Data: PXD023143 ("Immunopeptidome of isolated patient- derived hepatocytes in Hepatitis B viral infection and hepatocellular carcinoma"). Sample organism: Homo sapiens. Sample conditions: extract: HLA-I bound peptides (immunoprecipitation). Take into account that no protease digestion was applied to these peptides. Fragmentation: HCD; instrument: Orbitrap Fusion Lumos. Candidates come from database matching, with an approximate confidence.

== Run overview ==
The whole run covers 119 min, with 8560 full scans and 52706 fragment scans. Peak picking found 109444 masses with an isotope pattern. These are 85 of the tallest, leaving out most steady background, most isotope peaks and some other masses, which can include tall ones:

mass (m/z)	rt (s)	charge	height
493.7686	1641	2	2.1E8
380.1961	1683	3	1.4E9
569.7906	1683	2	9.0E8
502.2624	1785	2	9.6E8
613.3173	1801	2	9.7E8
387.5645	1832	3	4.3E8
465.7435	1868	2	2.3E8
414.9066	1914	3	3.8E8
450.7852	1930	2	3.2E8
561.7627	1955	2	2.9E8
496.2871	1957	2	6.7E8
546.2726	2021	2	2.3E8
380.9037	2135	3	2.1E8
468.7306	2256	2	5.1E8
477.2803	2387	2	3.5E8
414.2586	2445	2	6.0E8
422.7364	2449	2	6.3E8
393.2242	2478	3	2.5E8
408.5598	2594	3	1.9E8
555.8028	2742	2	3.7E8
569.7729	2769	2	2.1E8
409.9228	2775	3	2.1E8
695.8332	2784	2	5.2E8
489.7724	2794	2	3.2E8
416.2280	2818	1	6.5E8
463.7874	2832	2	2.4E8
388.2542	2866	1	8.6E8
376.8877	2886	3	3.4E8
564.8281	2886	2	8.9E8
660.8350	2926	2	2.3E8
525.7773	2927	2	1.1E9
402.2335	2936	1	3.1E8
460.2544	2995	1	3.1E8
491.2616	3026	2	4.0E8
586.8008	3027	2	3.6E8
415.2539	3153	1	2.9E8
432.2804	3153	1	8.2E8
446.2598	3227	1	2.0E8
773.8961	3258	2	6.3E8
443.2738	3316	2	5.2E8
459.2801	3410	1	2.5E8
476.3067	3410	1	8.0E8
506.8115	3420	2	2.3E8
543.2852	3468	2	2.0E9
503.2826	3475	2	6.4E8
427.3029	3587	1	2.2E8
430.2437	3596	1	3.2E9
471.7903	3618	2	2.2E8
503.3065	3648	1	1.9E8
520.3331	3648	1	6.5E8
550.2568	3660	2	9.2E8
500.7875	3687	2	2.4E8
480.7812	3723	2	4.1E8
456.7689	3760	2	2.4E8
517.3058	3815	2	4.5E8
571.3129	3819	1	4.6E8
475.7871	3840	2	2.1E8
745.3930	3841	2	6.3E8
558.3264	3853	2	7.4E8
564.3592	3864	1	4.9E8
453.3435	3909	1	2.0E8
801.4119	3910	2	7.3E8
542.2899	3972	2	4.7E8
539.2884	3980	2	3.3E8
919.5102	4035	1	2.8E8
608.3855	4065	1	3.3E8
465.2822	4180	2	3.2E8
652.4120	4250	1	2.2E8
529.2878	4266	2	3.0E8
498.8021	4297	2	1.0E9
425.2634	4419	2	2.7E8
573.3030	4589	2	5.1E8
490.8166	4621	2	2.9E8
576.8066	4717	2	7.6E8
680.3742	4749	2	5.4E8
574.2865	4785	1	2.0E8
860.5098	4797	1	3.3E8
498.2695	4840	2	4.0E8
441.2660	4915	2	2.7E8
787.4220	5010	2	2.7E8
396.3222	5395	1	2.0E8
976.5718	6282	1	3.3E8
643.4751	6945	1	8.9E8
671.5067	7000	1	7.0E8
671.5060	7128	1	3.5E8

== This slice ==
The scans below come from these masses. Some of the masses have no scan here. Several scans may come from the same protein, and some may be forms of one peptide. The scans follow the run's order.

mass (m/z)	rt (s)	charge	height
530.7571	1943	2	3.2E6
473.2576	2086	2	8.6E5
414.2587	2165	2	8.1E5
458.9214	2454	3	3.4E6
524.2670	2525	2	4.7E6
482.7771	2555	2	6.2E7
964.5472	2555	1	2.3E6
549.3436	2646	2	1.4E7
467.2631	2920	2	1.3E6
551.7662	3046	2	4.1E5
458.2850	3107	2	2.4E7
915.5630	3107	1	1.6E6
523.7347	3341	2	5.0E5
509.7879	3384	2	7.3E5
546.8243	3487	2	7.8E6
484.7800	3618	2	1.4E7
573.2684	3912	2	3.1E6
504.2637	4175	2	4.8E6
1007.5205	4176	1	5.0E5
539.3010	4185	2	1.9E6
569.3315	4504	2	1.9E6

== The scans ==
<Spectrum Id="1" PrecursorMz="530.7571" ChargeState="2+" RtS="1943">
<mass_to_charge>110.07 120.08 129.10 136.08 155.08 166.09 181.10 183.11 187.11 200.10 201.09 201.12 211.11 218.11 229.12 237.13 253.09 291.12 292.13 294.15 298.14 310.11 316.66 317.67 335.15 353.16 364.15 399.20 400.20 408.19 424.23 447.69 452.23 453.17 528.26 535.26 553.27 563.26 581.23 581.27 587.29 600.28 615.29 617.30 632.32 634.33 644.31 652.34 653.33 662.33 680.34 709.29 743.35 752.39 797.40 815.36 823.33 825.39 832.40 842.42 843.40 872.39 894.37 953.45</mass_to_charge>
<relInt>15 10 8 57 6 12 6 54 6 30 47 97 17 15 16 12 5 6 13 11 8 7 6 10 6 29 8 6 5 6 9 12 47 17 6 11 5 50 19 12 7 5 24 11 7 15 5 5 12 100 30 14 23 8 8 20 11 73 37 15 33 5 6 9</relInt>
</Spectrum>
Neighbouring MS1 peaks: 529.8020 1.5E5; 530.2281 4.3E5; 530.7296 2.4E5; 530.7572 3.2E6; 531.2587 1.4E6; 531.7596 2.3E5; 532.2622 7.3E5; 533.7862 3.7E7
Assigned peaks:
| m/z | ion |
|---|---|
| 218.11 | y_2 |
| 617.30 | y_5 |
| 832.40 | y_7 |
| 229.12 | b_2 |
| 581.27 | b_5 |
| 680.34 | b_6 |
| 843.40 | b_7 |
| 200.10 | y_2-H2O |
| 201.09 | y_2-NH3 |
| 364.15 | y_3-NH3 |
| 600.28 | y_5-NH3 |
| 815.36 | y_7-NH3 |
| 408.19 | y_7-NH3++ |
| 211.11 | b_2-H2O |
| 298.14 | b_3-H2O |
| 563.26 | b_5-H2O |
| 662.33 | b_6-H2O |
| 825.39 | b_7-H2O |
| 953.45 | b_8-H2O |
| 201.12 | a_2 |
| 553.27 | a_5 |
| 652.34 | a_6 |
| 187.11 | VS internal |
| 237.13 | HV internal |
| 292.13 | YQ internal |
| 335.15 | SQH-H2O internal |
| 353.16 | SQH internal |
| 400.20 | HVY internal |
| 452.23 | VSQH internal |
| 528.26 | QHVY internal |
| 110.07 | imm H |
| 136.08 | imm Y |
Proposed peptides:
1. EVSQHVYQA (confident)
Protein: AP-1 complex subunit beta-1 (AP1B1, Q10567)

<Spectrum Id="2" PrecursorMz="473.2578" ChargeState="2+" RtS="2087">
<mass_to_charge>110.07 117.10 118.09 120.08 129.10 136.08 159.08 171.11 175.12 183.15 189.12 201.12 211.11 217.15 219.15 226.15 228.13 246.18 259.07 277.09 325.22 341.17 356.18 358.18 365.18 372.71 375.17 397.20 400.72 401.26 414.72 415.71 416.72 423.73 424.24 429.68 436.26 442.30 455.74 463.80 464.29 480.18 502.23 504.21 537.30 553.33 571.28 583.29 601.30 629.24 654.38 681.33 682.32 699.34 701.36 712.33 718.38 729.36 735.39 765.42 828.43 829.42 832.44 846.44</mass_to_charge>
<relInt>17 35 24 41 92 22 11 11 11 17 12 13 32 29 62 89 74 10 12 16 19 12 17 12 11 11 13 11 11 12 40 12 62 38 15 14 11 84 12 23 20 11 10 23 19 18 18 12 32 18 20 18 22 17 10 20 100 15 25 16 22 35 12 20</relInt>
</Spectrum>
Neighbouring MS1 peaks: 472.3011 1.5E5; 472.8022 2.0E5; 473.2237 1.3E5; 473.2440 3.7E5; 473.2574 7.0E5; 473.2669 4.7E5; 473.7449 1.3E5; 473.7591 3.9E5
Assigned peaks:
| m/z | ion |
|---|---|
| 118.09 | y_1 |
| 217.15 | y_2 |
| 442.30 | y_4 |
| 718.38 | y_6 |
| 846.44 | y_7 |
| 228.13 | b_2 |
| 375.17 | b_3 |
| 504.21 | b_4 |
| 729.36 | b_6 |
| 365.18 | b_6++ |
| 828.43 | b_7 |
| 414.72 | b_7++ |
| 553.33 | y_5-H2O |
| 654.38 | y_6-CH4SO |
| 701.36 | y_6-NH3 |
| 829.42 | y_7-NH3 |
| 211.11 | b_2-NH3 |
| 712.33 | b_6-NH3 |
| 356.18 | b_6-H2O++ |
| 325.22 | PKV internal |
| 502.23 | M[+15.9949]EPK internal |
Proposed peptides:
1. VQM[+15.9949]EPKVV (confident)
Protein: Eukaryotic translation initiation factor 2 subunit 1 (EIF2S1, P05198)

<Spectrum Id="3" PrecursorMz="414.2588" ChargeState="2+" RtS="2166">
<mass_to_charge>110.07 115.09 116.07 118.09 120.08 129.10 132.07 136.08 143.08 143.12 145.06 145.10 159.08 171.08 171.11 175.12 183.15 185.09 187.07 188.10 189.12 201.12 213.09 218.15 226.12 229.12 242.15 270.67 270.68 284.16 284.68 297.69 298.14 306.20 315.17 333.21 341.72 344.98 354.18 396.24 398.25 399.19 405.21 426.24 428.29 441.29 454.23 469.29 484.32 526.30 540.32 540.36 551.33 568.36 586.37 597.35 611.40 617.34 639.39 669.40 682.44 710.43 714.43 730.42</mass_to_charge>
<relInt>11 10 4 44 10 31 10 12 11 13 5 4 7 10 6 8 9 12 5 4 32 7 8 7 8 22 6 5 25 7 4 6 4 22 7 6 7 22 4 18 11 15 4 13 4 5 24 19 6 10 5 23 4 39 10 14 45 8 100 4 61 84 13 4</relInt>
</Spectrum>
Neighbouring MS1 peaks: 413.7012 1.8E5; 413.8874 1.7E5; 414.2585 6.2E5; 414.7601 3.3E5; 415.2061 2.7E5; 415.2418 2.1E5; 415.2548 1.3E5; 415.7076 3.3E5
Assigned peaks:
| m/z | ion |
|---|---|
| 118.09 | y_1 |
| 189.12 | y_2 |
| 586.37 | y_6 |
| 714.43 | y_7 |
| 242.15 | b_2 |
| 398.25 | b_3 |
| 469.29 | b_4 |
| 568.36 | b_5 |
| 284.68 | b_5++ |
| 639.39 | b_6 |
| 710.43 | b_7 |
| 171.11 | y_2-H2O |
| 551.33 | b_5-NH3 |
| 441.29 | a_4 |
| 540.36 | a_5 |
| 611.40 | a_6 |
| 682.44 | a_7 |
Proposed peptides:
1. LQRAVAAV (confident)
Protein: GSK-3-binding protein FRAT2 (FRAT2, O75474)

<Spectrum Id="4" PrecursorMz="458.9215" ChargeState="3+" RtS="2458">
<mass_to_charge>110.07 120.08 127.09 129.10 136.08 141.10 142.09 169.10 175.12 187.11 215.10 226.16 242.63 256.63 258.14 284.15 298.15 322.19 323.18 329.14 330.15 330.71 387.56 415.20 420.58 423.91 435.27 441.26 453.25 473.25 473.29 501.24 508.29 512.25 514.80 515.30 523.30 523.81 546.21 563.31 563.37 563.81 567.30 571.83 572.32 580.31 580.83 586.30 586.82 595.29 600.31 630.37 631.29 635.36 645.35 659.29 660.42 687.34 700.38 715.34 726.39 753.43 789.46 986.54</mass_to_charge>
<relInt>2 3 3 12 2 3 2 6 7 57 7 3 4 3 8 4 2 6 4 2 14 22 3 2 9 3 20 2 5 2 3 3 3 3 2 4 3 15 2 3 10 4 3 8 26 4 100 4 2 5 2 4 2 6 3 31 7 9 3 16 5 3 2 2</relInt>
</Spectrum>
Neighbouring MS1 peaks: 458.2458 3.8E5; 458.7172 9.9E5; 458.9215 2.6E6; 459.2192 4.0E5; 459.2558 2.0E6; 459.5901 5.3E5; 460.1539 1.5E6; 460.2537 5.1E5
Assigned peaks:
| m/z | ion |
|---|---|
| 175.12 | y_1 |
| 322.19 | y_2 |
| 435.27 | y_3 |
| 563.37 | y_4 |
| 660.42 | y_5 |
| 330.71 | y_5++ |
| 789.46 | y_6 |
| 473.29 | y_7++ |
| 523.81 | y_8++ |
| 580.83 | y_9++ |
| 387.56 | y_9+++ |
| 630.37 | y_10++ |
| 420.58 | y_10+++ |
| 215.10 | b_2 |
| 329.14 | b_3 |
| 715.34 | b_6 |
| 514.80 | y_8-H2O++ |
| 515.30 | y_8-NH3++ |
| 571.83 | y_9-H2O++ |
| 572.32 | y_9-NH3++ |
| 187.11 | a_2 |
| 687.34 | a_6 |
| 453.25 | p-NH3+++ |
| 226.16 | PK internal |
| 501.24 | NTRE internal |
| 120.08 | imm F |
Proposed peptides:
1. DVNTREPKLFR (confident)
Protein: Serine/threonine-protein phosphatase 6 catalytic subunit (PPP6C, O00743)

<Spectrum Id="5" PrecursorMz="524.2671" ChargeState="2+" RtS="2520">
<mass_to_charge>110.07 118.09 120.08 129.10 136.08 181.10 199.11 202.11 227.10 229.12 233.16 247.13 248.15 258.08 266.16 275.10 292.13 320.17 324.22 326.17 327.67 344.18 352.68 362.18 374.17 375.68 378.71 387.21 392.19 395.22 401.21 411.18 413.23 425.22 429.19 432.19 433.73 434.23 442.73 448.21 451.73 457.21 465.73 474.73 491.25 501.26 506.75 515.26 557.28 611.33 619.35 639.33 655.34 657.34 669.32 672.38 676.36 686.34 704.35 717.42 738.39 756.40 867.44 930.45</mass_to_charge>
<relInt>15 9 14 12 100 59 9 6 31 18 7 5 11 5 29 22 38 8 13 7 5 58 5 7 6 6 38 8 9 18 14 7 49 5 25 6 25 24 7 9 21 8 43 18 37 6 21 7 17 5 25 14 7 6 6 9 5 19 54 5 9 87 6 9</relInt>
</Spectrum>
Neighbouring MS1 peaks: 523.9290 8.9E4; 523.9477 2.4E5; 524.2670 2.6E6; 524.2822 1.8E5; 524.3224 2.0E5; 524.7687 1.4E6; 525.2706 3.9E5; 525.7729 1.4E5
Assigned peaks:
| m/z | ion |
|---|---|
| 118.09 | y_1 |
| 247.13 | y_2 |
| 344.18 | y_3 |
| 491.25 | y_4 |
| 619.35 | y_5 |
| 756.40 | y_6 |
| 378.71 | y_6++ |
| 442.73 | y_7++ |
| 292.13 | b_2 |
| 429.19 | b_3 |
| 557.28 | b_4 |
| 704.35 | b_5 |
| 352.68 | b_5++ |
| 401.21 | b_6++ |
| 930.45 | b_7 |
| 465.73 | b_7++ |
| 229.12 | y_2-H2O |
| 326.17 | y_3-H2O |
| 738.39 | y_6-H2O |
| 867.44 | y_7-NH3 |
| 433.73 | y_7-H2O++ |
| 434.23 | y_7-NH3++ |
| 275.10 | b_2-NH3 |
| 411.18 | b_3-H2O |
| 686.34 | b_5-H2O |
| 457.21 | b_7-NH3++ |
| 676.36 | a_5 |
| 515.26 | p-H2O++ |
| 199.11 | PE-CO internal |
| 227.10 | PE internal |
| 266.16 | HK internal |
| 374.17 | FPE internal |
| 413.23 | HKF internal |
| 110.07 | imm H |
| 120.08 | imm F |
| 136.08 | imm Y |
Proposed peptides:
1. YQHKFPEV (confident)
Protein: Eukaryotic translation initiation factor 2 subunit 1 (EIF2S1, P05198)

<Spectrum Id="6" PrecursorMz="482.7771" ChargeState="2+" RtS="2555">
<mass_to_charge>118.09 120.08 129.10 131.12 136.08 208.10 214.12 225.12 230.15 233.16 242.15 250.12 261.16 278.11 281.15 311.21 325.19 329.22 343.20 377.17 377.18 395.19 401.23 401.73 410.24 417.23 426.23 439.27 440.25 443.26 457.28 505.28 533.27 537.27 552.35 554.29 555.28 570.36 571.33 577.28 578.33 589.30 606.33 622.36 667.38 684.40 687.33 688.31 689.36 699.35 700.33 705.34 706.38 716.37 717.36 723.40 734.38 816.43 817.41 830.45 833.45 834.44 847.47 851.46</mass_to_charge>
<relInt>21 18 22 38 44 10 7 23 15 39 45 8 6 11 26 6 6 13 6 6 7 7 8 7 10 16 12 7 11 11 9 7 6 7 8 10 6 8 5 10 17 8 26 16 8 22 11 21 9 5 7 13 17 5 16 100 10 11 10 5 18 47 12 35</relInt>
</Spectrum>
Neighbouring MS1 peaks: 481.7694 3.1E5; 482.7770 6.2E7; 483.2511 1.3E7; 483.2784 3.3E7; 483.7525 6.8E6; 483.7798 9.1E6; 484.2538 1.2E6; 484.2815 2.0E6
Assigned peaks:
| m/z | ion |
|---|---|
| 118.09 | y_1 |
| 281.15 | y_2 |
| 395.19 | y_3 |
| 622.36 | y_5 |
| 723.40 | y_6 |
| 851.46 | y_7 |
| 426.23 | y_7++ |
| 242.15 | b_2 |
| 343.20 | b_3 |
| 570.36 | b_5 |
| 684.40 | b_6 |
| 847.47 | b_7 |
| 377.18 | y_3-H2O |
| 706.38 | y_6-NH3 |
| 833.45 | y_7-H2O |
| 834.44 | y_7-NH3 |
| 417.23 | y_7-H2O++ |
| 225.12 | b_2-NH3 |
| 325.19 | b_3-H2O |
| 552.35 | b_5-H2O |
| 667.38 | b_6-NH3 |
| 830.45 | b_7-NH3 |
| 214.12 | VN internal |
| 230.15 | TK internal |
| 250.12 | NY-CO internal |
| 278.11 | NY internal |
| 311.21 | TKV-H2O internal |
| 329.22 | TKV internal |
| 443.26 | TKVN internal |
| 457.28 | QTKV internal |
| 505.28 | KVNY internal |
| 136.08 | imm Y |
Proposed peptides:
1. IQTKVNYV (confident)
Protein: AP-1 complex subunit beta-1 (AP1B1, Q10567) (or a close relative)

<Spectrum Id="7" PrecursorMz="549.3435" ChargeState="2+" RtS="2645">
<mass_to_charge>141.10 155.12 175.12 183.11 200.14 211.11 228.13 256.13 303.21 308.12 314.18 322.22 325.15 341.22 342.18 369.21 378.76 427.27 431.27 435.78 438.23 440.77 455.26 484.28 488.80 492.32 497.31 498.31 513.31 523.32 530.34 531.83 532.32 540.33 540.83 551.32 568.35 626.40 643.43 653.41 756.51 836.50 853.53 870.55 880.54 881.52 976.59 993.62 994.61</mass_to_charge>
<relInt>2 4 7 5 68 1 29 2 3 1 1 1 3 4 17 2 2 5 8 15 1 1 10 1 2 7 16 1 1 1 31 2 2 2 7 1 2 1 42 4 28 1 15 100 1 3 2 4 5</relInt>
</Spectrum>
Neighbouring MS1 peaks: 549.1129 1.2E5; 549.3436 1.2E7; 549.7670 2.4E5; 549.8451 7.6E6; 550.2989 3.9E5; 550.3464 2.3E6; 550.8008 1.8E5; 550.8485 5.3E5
Assigned peaks:
| m/z | ion |
|---|---|
| 175.12 | y_1 |
| 303.21 | y_2 |
| 431.27 | y_3 |
| 530.34 | y_4 |
| 643.43 | y_5 |
| 322.22 | y_5++ |
| 756.51 | y_6 |
| 378.76 | y_6++ |
| 870.55 | y_7 |
| 435.78 | y_7++ |
| 492.32 | y_8++ |
| 228.13 | b_2 |
| 342.18 | b_3 |
| 455.26 | b_4 |
| 568.35 | b_5 |
| 513.31 | y_4-NH3 |
| 626.40 | y_5-NH3 |
| 853.53 | y_7-NH3 |
| 427.27 | y_7-NH3++ |
| 211.11 | b_2-NH3 |
| 325.15 | b_3-NH3 |
| 438.23 | b_4-NH3 |
| 551.32 | b_5-NH3 |
| 200.14 | a_2 |
| 314.18 | a_3 |
| 540.83 | p-NH3++ |
| 341.22 | INL internal |
Proposed peptides:
1. NINLIVQKR (confident)
Protein: AP-1 complex subunit beta-1 (AP1B1, Q10567) (or a close relative)

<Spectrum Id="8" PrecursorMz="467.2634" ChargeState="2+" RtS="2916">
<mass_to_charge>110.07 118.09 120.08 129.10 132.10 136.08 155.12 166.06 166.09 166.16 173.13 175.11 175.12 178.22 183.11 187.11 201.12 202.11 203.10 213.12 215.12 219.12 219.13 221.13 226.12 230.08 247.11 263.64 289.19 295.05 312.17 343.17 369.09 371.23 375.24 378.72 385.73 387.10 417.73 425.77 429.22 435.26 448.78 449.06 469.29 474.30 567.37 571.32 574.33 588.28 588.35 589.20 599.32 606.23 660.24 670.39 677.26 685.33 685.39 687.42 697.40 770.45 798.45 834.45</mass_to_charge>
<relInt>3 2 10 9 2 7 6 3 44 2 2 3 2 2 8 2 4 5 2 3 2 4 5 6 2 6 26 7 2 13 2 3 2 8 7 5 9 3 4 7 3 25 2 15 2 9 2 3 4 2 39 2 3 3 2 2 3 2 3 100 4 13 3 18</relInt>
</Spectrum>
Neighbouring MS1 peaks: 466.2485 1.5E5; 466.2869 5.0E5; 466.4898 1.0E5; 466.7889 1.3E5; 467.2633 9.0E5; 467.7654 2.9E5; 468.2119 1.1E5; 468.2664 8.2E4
Assigned peaks:
| m/z | ion |
|---|---|
| 132.10 | y_1 |
| 219.13 | y_2 |
| 375.24 | y_3 |
| 474.30 | y_4 |
| 588.35 | y_5 |
| 687.42 | y_6 |
| 834.45 | y_7 |
| 417.73 | y_7++ |
| 247.11 | b_2 |
| 201.12 | y_2-H2O |
| 571.32 | y_5-NH3 |
| 670.39 | y_6-NH3 |
| 770.45 | y_7-CH4SO |
| 385.73 | y_7-CH4SO++ |
| 183.11 | b_2-CH4SO |
| 219.12 | a_2 |
| 435.26 | p-CH4SO++ |
| 469.29 | VNVR internal |
Proposed peptides:
1. VM[+15.9949]VNVRSI (confident)
Protein: Eukaryotic translation initiation factor 2 subunit 1 (EIF2S1, P05198)

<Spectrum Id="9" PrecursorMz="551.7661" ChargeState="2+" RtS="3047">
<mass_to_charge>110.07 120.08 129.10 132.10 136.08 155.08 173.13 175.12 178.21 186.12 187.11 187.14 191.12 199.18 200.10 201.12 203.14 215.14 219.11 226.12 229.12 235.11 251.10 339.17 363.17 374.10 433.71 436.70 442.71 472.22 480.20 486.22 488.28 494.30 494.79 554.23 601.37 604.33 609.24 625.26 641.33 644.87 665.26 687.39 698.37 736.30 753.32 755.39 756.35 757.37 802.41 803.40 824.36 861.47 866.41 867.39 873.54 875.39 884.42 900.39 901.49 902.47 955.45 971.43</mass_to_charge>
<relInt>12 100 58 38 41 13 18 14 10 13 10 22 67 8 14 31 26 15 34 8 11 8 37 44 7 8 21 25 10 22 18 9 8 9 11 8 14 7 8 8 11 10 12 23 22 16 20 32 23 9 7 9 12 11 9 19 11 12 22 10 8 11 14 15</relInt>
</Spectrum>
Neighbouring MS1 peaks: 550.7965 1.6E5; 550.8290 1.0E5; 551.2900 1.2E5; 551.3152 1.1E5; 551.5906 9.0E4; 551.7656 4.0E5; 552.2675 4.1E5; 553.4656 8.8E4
Assigned peaks:
| m/z | ion |
|---|---|
| 132.10 | y_1 |
| 203.14 | y_2 |
| 494.30 | y_4 |
| 641.33 | y_5 |
| 756.35 | y_6 |
| 884.42 | y_7 |
| 442.71 | y_7++ |
| 955.45 | y_8 |
| 219.11 | b_2 |
| 609.24 | b_5 |
| 900.39 | b_7 |
| 971.43 | b_8 |
| 486.22 | b_8++ |
| 866.41 | y_7-H2O |
| 867.39 | y_7-NH3 |
| 433.71 | y_7-H2O++ |
| 191.12 | a_2 |
| 200.10 | AQ internal |
| 235.11 | YA internal |
| 554.23 | DM[+15.9949]KY internal |
| 120.08 | imm F |
| 136.08 | imm Y |
Proposed peptides:
1. FAQDM[+15.9949]KYAL (confident)
Protein: Protein unc-13 homolog B (UNC13B, O14795)

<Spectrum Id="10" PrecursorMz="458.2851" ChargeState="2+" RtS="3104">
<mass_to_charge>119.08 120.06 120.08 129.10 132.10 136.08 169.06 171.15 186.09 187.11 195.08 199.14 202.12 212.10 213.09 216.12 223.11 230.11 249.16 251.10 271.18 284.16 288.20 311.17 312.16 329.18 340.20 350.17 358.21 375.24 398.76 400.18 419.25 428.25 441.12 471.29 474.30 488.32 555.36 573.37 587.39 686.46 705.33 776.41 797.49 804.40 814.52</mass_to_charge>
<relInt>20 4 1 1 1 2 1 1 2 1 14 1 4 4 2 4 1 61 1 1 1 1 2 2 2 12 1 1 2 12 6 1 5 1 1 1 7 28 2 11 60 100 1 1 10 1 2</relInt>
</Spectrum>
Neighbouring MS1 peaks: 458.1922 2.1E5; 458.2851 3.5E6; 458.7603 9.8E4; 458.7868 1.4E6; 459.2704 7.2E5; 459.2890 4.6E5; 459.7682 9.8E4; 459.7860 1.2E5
Assigned peaks:
| m/z | ion |
|---|---|
| 132.10 | y_1 |
| 288.20 | y_2 |
| 375.24 | y_3 |
| 488.32 | y_4 |
| 587.39 | y_5 |
| 686.46 | y_6 |
| 814.52 | y_7 |
| 230.11 | b_2 |
| 329.18 | b_3 |
| 428.25 | b_4 |
| 271.18 | y_2-NH3 |
| 358.21 | y_3-NH3 |
| 471.29 | y_4-NH3 |
| 797.49 | y_7-NH3 |
| 398.76 | y_7-H2O++ |
| 212.10 | b_2-H2O |
| 213.09 | b_2-NH3 |
| 311.17 | b_3-H2O |
| 312.16 | b_3-NH3 |
| 202.12 | a_2 |
| 171.15 | VV-CO internal |
| 199.14 | VV internal |
Proposed peptides:
1. TQVVISRI (confident)
Protein: Sideroflexin-2 (SFXN2, Q96NB2)

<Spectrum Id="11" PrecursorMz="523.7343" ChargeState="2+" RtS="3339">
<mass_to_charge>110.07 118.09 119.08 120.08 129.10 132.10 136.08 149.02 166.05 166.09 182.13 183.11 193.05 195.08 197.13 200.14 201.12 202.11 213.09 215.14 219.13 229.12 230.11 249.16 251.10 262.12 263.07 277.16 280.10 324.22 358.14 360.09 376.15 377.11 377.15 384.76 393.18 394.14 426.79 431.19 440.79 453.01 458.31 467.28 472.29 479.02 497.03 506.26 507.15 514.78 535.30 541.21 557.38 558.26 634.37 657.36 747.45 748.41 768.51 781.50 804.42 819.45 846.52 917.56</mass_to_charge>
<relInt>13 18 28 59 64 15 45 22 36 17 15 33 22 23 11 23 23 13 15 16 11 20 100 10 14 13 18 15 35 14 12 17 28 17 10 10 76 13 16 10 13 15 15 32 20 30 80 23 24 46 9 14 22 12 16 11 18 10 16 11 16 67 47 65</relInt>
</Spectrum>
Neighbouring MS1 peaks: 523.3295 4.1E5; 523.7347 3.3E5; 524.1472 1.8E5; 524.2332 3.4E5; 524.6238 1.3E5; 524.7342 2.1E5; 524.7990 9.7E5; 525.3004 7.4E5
Assigned peaks:
| m/z | ion |
|---|---|
| 166.05 | y_1 |
| 280.10 | y_2 |
| 394.14 | y_3 |
| 541.21 | y_4 |
| 230.11 | b_2 |
| 393.18 | b_3 |
| 506.26 | b_4 |
| 263.07 | y_2-NH3 |
| 377.11 | y_3-NH3 |
| 213.09 | b_2-NH3 |
| 376.15 | b_3-NH3 |
| 120.08 | imm F |
| 136.08 | imm Y |
Proposed peptides:
1. TQYIFNNM[+15.9949] (confident)
Protein: Alpha-mannosidase 2 (MAN2A1, Q16706)
Another precursor seems to contribute: KAVIRVNVF/2 at m/z 523.33, with y_1 166.09, b_2 200.14, y_5 634.37, y_6 747.45, b_7 781.50, y_7 846.52, y_8 917.56

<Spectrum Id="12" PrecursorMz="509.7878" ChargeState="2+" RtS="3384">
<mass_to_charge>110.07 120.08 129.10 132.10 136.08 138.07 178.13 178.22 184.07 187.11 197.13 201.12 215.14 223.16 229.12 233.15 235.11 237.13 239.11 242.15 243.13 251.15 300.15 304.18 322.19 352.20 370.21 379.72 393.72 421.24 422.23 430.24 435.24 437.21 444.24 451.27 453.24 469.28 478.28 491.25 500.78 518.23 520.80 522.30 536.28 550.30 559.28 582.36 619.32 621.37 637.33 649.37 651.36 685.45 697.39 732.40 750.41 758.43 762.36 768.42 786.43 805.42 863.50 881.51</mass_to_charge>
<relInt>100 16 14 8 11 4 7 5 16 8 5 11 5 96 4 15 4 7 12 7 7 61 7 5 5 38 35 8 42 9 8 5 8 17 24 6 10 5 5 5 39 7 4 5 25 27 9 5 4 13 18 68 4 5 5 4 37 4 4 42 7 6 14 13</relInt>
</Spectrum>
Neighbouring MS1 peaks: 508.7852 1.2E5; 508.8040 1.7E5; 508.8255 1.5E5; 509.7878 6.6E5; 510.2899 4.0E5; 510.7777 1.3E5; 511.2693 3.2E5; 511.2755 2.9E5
Assigned peaks:
| m/z | ion |
|---|---|
| 132.10 | y_1 |
| 233.15 | y_2 |
| 370.21 | y_3 |
| 469.28 | y_4 |
| 582.36 | y_5 |
| 697.39 | y_6 |
| 768.42 | y_7 |
| 881.51 | y_8 |
| 251.15 | b_2 |
| 322.19 | b_3 |
| 437.21 | b_4 |
| 550.30 | b_5 |
| 649.37 | b_6 |
| 786.43 | b_7 |
| 393.72 | b_7++ |
| 444.24 | b_8++ |
| 215.14 | y_2-H2O |
| 352.20 | y_3-H2O |
| 451.27 | y_4-H2O |
| 750.41 | y_7-H2O |
| 863.50 | y_8-H2O |
| 304.18 | b_3-H2O |
| 435.24 | b_8-H2O++ |
| 223.16 | a_2 |
| 522.30 | a_5 |
| 621.37 | a_6 |
| 758.43 | a_7 |
| 500.78 | p-H2O++ |
| 201.12 | DI-CO internal |
| 229.12 | DI internal |
| 237.13 | VH internal |
| 239.11 | HT internal |
| 300.15 | IAD internal |
| 110.07 | imm H |
Proposed peptides:
1. HIADIVHTL (confident)
Protein: Protein MROH8 (MROH8, Q9H579)

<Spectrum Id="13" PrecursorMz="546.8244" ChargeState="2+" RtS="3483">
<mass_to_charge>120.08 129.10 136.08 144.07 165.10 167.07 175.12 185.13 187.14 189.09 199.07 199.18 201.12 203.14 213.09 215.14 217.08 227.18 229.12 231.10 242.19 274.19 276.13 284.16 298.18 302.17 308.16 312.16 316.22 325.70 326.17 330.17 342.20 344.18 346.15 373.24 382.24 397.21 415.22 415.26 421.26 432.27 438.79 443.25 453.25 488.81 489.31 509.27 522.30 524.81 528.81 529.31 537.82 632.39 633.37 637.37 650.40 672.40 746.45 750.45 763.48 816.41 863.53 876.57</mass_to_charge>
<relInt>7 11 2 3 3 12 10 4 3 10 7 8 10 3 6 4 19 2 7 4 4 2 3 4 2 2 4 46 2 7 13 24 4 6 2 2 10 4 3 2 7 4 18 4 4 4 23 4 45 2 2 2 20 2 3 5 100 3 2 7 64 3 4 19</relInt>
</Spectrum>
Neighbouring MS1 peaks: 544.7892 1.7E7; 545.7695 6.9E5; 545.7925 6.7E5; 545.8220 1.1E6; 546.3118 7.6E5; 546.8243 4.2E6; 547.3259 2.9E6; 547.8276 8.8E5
Assigned peaks:
| m/z | ion |
|---|---|
| 175.12 | y_1 |
| 274.19 | y_2 |
| 421.26 | y_3 |
| 522.30 | y_4 |
| 650.40 | y_5 |
| 325.70 | y_5++ |
| 763.48 | y_6 |
| 382.24 | y_6++ |
| 876.57 | y_7 |
| 438.79 | y_7++ |
| 489.31 | y_8++ |
| 217.08 | b_2 |
| 330.17 | b_3 |
| 443.25 | b_4 |
| 672.40 | b_6 |
| 632.39 | y_5-H2O |
| 633.37 | y_5-NH3 |
| 746.45 | y_6-NH3 |
| 373.24 | y_6-H2O++ |
| 199.07 | b_2-H2O |
| 312.16 | b_3-H2O |
| 189.09 | a_2 |
| 302.17 | a_3 |
| 415.26 | a_4 |
| 537.82 | p-H2O++ |
| 187.14 | TL-CO internal |
| 199.18 | LI-CO internal |
| 215.14 | TL internal |
| 227.18 | LI internal |
| 242.19 | IK internal |
| 120.08 | imm F |
Proposed peptides:
1. DTLIKTFVR (confident)
Protein: Protein unc-13 homolog B (UNC13B, O14795)

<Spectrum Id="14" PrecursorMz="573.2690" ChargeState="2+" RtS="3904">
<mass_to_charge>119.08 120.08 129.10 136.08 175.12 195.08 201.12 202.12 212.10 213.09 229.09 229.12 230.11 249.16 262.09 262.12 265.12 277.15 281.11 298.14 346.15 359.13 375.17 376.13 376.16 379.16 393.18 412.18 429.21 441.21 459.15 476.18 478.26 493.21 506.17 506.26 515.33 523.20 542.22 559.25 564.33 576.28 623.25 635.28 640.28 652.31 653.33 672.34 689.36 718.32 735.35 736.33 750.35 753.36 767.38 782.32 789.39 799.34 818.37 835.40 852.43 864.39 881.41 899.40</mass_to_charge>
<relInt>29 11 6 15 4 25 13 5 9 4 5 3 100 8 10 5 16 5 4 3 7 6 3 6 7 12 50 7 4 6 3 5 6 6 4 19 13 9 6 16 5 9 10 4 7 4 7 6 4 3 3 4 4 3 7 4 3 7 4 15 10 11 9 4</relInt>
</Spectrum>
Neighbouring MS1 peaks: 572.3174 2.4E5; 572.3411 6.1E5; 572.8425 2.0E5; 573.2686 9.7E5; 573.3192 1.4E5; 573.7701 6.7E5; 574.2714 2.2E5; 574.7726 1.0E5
Against scan 11, the neutral mass is about 99.07 Da heavier. Shared peaks include scan 11's b_2, b_3 and b_4. Shifted by that mass: scan 11's y_1 to 265.12 (y_2 here), y_2 to 379.16 (y_3 here), y_3 to 493.21 (y_4 here), y_4 to 640.28 (y_5 here).
Assigned peaks:
| m/z | ion |
|---|---|
| 265.12 | y_2 |
| 379.16 | y_3 |
| 493.21 | y_4 |
| 640.28 | y_5 |
| 753.36 | y_6 |
| 230.11 | b_2 |
| 393.18 | b_3 |
| 506.26 | b_4 |
| 653.33 | b_5 |
| 767.38 | b_6 |
| 881.41 | b_7 |
| 201.12 | y_2-CH4SO |
| 429.21 | y_4-CH4SO |
| 476.18 | y_4-NH3 |
| 576.28 | y_5-CH4SO |
| 623.25 | y_5-NH3 |
| 689.36 | y_6-CH4SO |
| 736.33 | y_6-NH3 |
| 852.43 | y_7-CH4SO |
| 899.40 | y_7-NH3 |
| 212.10 | b_2-H2O |
| 213.09 | b_2-NH3 |
| 375.17 | b_3-H2O |
| 750.35 | b_6-NH3 |
| 864.39 | b_7-NH3 |
| 202.12 | a_2 |
| 478.26 | a_4 |
| 229.09 | NN internal |
| 249.16 | YI-CO internal |
| 262.09 | NM[+15.9949] internal |
| 262.12 | FN internal |
| 277.15 | YI internal |
| 376.13 | NNM[+15.9949] internal |
| 376.16 | FNN internal |
| 523.20 | FNNM[+15.9949] internal |
| 120.08 | imm F |
| 136.08 | imm Y |
Proposed peptides:
1. TQYIFNNM[+15.9949]V (confident)
Protein: Alpha-mannosidase 2 (MAN2A1, Q16706)

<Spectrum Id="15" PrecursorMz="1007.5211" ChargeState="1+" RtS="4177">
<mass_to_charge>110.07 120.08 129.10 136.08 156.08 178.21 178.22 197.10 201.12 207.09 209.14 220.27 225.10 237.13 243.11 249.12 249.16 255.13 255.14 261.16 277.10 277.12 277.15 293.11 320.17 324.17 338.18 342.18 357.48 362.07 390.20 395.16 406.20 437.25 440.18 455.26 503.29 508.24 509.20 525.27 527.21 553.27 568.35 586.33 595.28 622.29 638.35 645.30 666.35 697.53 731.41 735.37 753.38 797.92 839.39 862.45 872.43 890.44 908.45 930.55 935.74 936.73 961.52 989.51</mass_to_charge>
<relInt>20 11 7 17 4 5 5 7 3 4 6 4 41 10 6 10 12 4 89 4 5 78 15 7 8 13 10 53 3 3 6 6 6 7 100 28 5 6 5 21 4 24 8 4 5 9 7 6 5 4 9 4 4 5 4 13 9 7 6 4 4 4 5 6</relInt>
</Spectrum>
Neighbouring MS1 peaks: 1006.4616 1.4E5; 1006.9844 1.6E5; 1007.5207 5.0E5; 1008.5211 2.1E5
Assigned peaks:
| m/z | ion |
|---|---|
| 255.14 | y_2 |
| 342.18 | y_3 |
| 455.26 | y_4 |
| 568.35 | y_5 |
| 731.41 | y_6 |
| 277.12 | b_2 |
| 440.18 | b_3 |
| 553.27 | b_4 |
| 666.35 | b_5 |
| 753.38 | b_6 |
| 890.44 | b_7 |
| 237.13 | y_2-H2O |
| 324.17 | y_3-H2O |
| 437.25 | y_4-H2O |
| 735.37 | b_6-H2O |
| 872.43 | b_7-H2O |
| 249.12 | a_2 |
| 525.27 | a_4 |
| 638.35 | a_5 |
| 989.51 | p-H2O |
| 197.10 | SH-CO internal |
| 201.12 | LS internal |
| 207.09 | SH-H2O internal |
| 225.10 | SH internal |
| 249.16 | YI-CO internal |
| 277.15 | YI internal |
| 293.11 | EY internal |
| 320.17 | LSH-H2O internal |
| 338.18 | LSH internal |
| 406.20 | EYI internal |
| 110.07 | imm H |
| 120.08 | imm F |
| 136.08 | imm Y |
Proposed peptides:
1. FEYILSHV (confident)
Protein: Dolichyl pyrophosphate Glc1Man9GlcNAc2 alpha-1,3-glucosyltransferase (ALG8, Q9BVK2)

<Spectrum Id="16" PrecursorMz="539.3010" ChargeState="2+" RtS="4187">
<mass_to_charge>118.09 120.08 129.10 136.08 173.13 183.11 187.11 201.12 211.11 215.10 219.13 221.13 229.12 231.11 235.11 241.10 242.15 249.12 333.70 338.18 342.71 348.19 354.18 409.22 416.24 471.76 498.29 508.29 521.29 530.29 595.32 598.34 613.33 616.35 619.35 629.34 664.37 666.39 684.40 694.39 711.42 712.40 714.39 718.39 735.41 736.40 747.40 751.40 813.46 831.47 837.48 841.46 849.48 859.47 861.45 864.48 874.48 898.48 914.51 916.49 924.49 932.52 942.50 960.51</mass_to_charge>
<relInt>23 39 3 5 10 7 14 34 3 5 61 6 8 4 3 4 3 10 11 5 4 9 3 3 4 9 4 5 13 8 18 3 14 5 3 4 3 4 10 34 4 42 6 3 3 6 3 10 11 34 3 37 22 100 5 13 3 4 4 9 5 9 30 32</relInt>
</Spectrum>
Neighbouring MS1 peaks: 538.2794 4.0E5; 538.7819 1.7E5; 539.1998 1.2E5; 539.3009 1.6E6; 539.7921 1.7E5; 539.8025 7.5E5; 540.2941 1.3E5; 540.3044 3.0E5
Assigned peaks:
| m/z | ion |
|---|---|
| 118.09 | y_1 |
| 219.13 | y_2 |
| 736.40 | y_6 |
| 849.48 | y_7 |
| 229.12 | b_2 |
| 613.33 | b_5 |
| 712.40 | b_6 |
| 859.47 | b_7 |
| 960.51 | b_8 |
| 348.19 | y_3-H2O |
| 718.39 | y_6-H2O |
| 831.47 | y_7-H2O |
| 416.24 | y_7-H2O++ |
| 211.11 | b_2-H2O |
| 595.32 | b_5-H2O |
| 694.39 | b_6-H2O |
| 841.46 | b_7-H2O |
| 942.50 | b_8-H2O |
| 471.76 | b_8-H2O++ |
| 201.12 | a_2 |
| 684.40 | a_6 |
| 932.52 | a_8 |
| 530.29 | p-H2O++ |
| 187.11 | DV-CO internal |
| 215.10 | DV internal |
| 221.13 | FT-CO internal |
| 231.11 | FT-H2O internal |
| 249.12 | FT internal |
| 120.08 | imm F |
Proposed peptides:
1. EVIRDVFTV (confident)
Protein: Protein unc-13 homolog B (UNC13B, O14795)

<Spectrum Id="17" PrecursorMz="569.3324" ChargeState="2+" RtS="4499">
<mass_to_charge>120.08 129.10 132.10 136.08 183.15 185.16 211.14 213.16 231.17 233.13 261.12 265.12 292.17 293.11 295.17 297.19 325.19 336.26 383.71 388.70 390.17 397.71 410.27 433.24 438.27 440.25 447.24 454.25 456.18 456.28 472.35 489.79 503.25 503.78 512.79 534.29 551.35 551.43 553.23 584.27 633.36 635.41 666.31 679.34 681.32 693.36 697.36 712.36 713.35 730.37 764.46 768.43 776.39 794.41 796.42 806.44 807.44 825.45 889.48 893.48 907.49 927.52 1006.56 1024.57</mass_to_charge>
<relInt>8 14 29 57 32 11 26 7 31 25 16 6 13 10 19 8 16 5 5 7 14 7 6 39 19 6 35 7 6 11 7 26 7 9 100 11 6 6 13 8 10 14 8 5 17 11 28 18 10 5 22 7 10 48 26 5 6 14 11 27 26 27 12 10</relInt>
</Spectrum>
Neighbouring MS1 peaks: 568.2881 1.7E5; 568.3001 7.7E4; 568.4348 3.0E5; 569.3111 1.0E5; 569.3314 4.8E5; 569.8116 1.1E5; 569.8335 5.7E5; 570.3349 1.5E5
Assigned peaks:
| m/z | ion |
|---|---|
| 132.10 | y_1 |
| 231.17 | y_2 |
| 472.35 | y_4 |
| 635.41 | y_5 |
| 764.46 | y_6 |
| 927.52 | y_7 |
| 1024.57 | y_8 |
| 512.79 | y_8++ |
| 211.14 | b_2 |
| 503.25 | b_4 |
| 666.31 | b_5 |
| 794.41 | b_6 |
| 397.71 | b_6++ |
| 907.49 | b_7 |
| 454.25 | b_7++ |
| 1006.56 | b_8 |
| 503.78 | b_8++ |
| 213.16 | y_2-H2O |
| 776.39 | b_6-H2O |
| 388.70 | b_6-H2O++ |
| 889.48 | b_7-H2O |
| 183.15 | a_2 |
| 233.13 | PY-CO internal |
| 261.12 | PY internal |
| 265.12 | YE-CO internal |
| 292.17 | YK internal |
| 293.11 | YE internal |
| 390.17 | PYE internal |
| 456.18 | YEY internal |
| 534.29 | EYKI internal |
| 553.23 | PYEY internal |
| 584.27 | YEYK internal |
| 681.32 | PYEYK internal |
| 136.08 | imm Y |
Proposed peptides:
1. LPYEYKIVI (confident)
Protein: Metallophosphoesterase domain-containing protein 1 (MPPED1, O15442) (or a close relative)

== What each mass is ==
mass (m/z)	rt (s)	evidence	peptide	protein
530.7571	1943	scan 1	EVSQHVYQA	AP1B1
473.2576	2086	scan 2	VQM[+15.9949]EPKVV	EIF2S1
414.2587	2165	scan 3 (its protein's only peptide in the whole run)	LQRAVAAV	FRAT2 (rests on one peptide)
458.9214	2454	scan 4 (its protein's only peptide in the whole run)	DVNTREPKLFR	PPP6C (rests on one peptide)
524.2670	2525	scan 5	YQHKFPEV	EIF2S1
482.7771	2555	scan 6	IQTKVNYV	AP1B1 (or a close relative)
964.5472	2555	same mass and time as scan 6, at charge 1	IQTKVNYV	AP1B1 (or a close relative)
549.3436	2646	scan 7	NINLIVQKR	AP1B1 (or a close relative)
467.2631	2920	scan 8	VM[+15.9949]VNVRSI	EIF2S1
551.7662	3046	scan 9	FAQDM[+15.9949]KYAL	UNC13B
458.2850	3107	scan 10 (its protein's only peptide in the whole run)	TQVVISRI	SFXN2 (rests on one peptide)
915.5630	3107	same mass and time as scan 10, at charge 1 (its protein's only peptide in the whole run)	TQVVISRI	SFXN2 (rests on one peptide)
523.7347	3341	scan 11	TQYIFNNM[+15.9949]	MAN2A1
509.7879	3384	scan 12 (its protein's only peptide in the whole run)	HIADIVHTL	MROH8 (rests on one peptide)
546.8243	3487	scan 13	DTLIKTFVR	UNC13B
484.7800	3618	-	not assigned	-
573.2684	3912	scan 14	TQYIFNNM[+15.9949]V	MAN2A1
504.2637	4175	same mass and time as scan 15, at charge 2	FEYILSHV	ALG8
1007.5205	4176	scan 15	FEYILSHV	ALG8
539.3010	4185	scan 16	EVIRDVFTV	UNC13B
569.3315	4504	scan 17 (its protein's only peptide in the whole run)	LPYEYKIVI	MPPED1 (or a close relative) (rests on one peptide)

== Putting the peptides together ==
- Scans 1, 6 and 7: 3 peptides of AP-1 complex subunit beta-1 (AP1B1, Q10567). These scans cover residues 305-313, 399-406 and 934-942 of its 949 residues. 2 of the peptides could also come from a close relative.
- Scans 2, 5 and 8: 3 peptides of Eukaryotic translation initiation factor 2 subunit 1 (EIF2S1, P05198). These scans cover residues 9-16, 20-27 and 271-278 of its 315 residues.
- Scans 9, 13 and 16: 3 peptides of Protein unc-13 homolog B (UNC13B, O14795). These scans cover residues 567-575, 1011-1019 and 1399-1407 of its 1591 residues.
- Scans 11 and 14: 2 peptides of Alpha-mannosidase 2 (MAN2A1, Q16706). These scans cover residues 192-200 of its 1144 residues.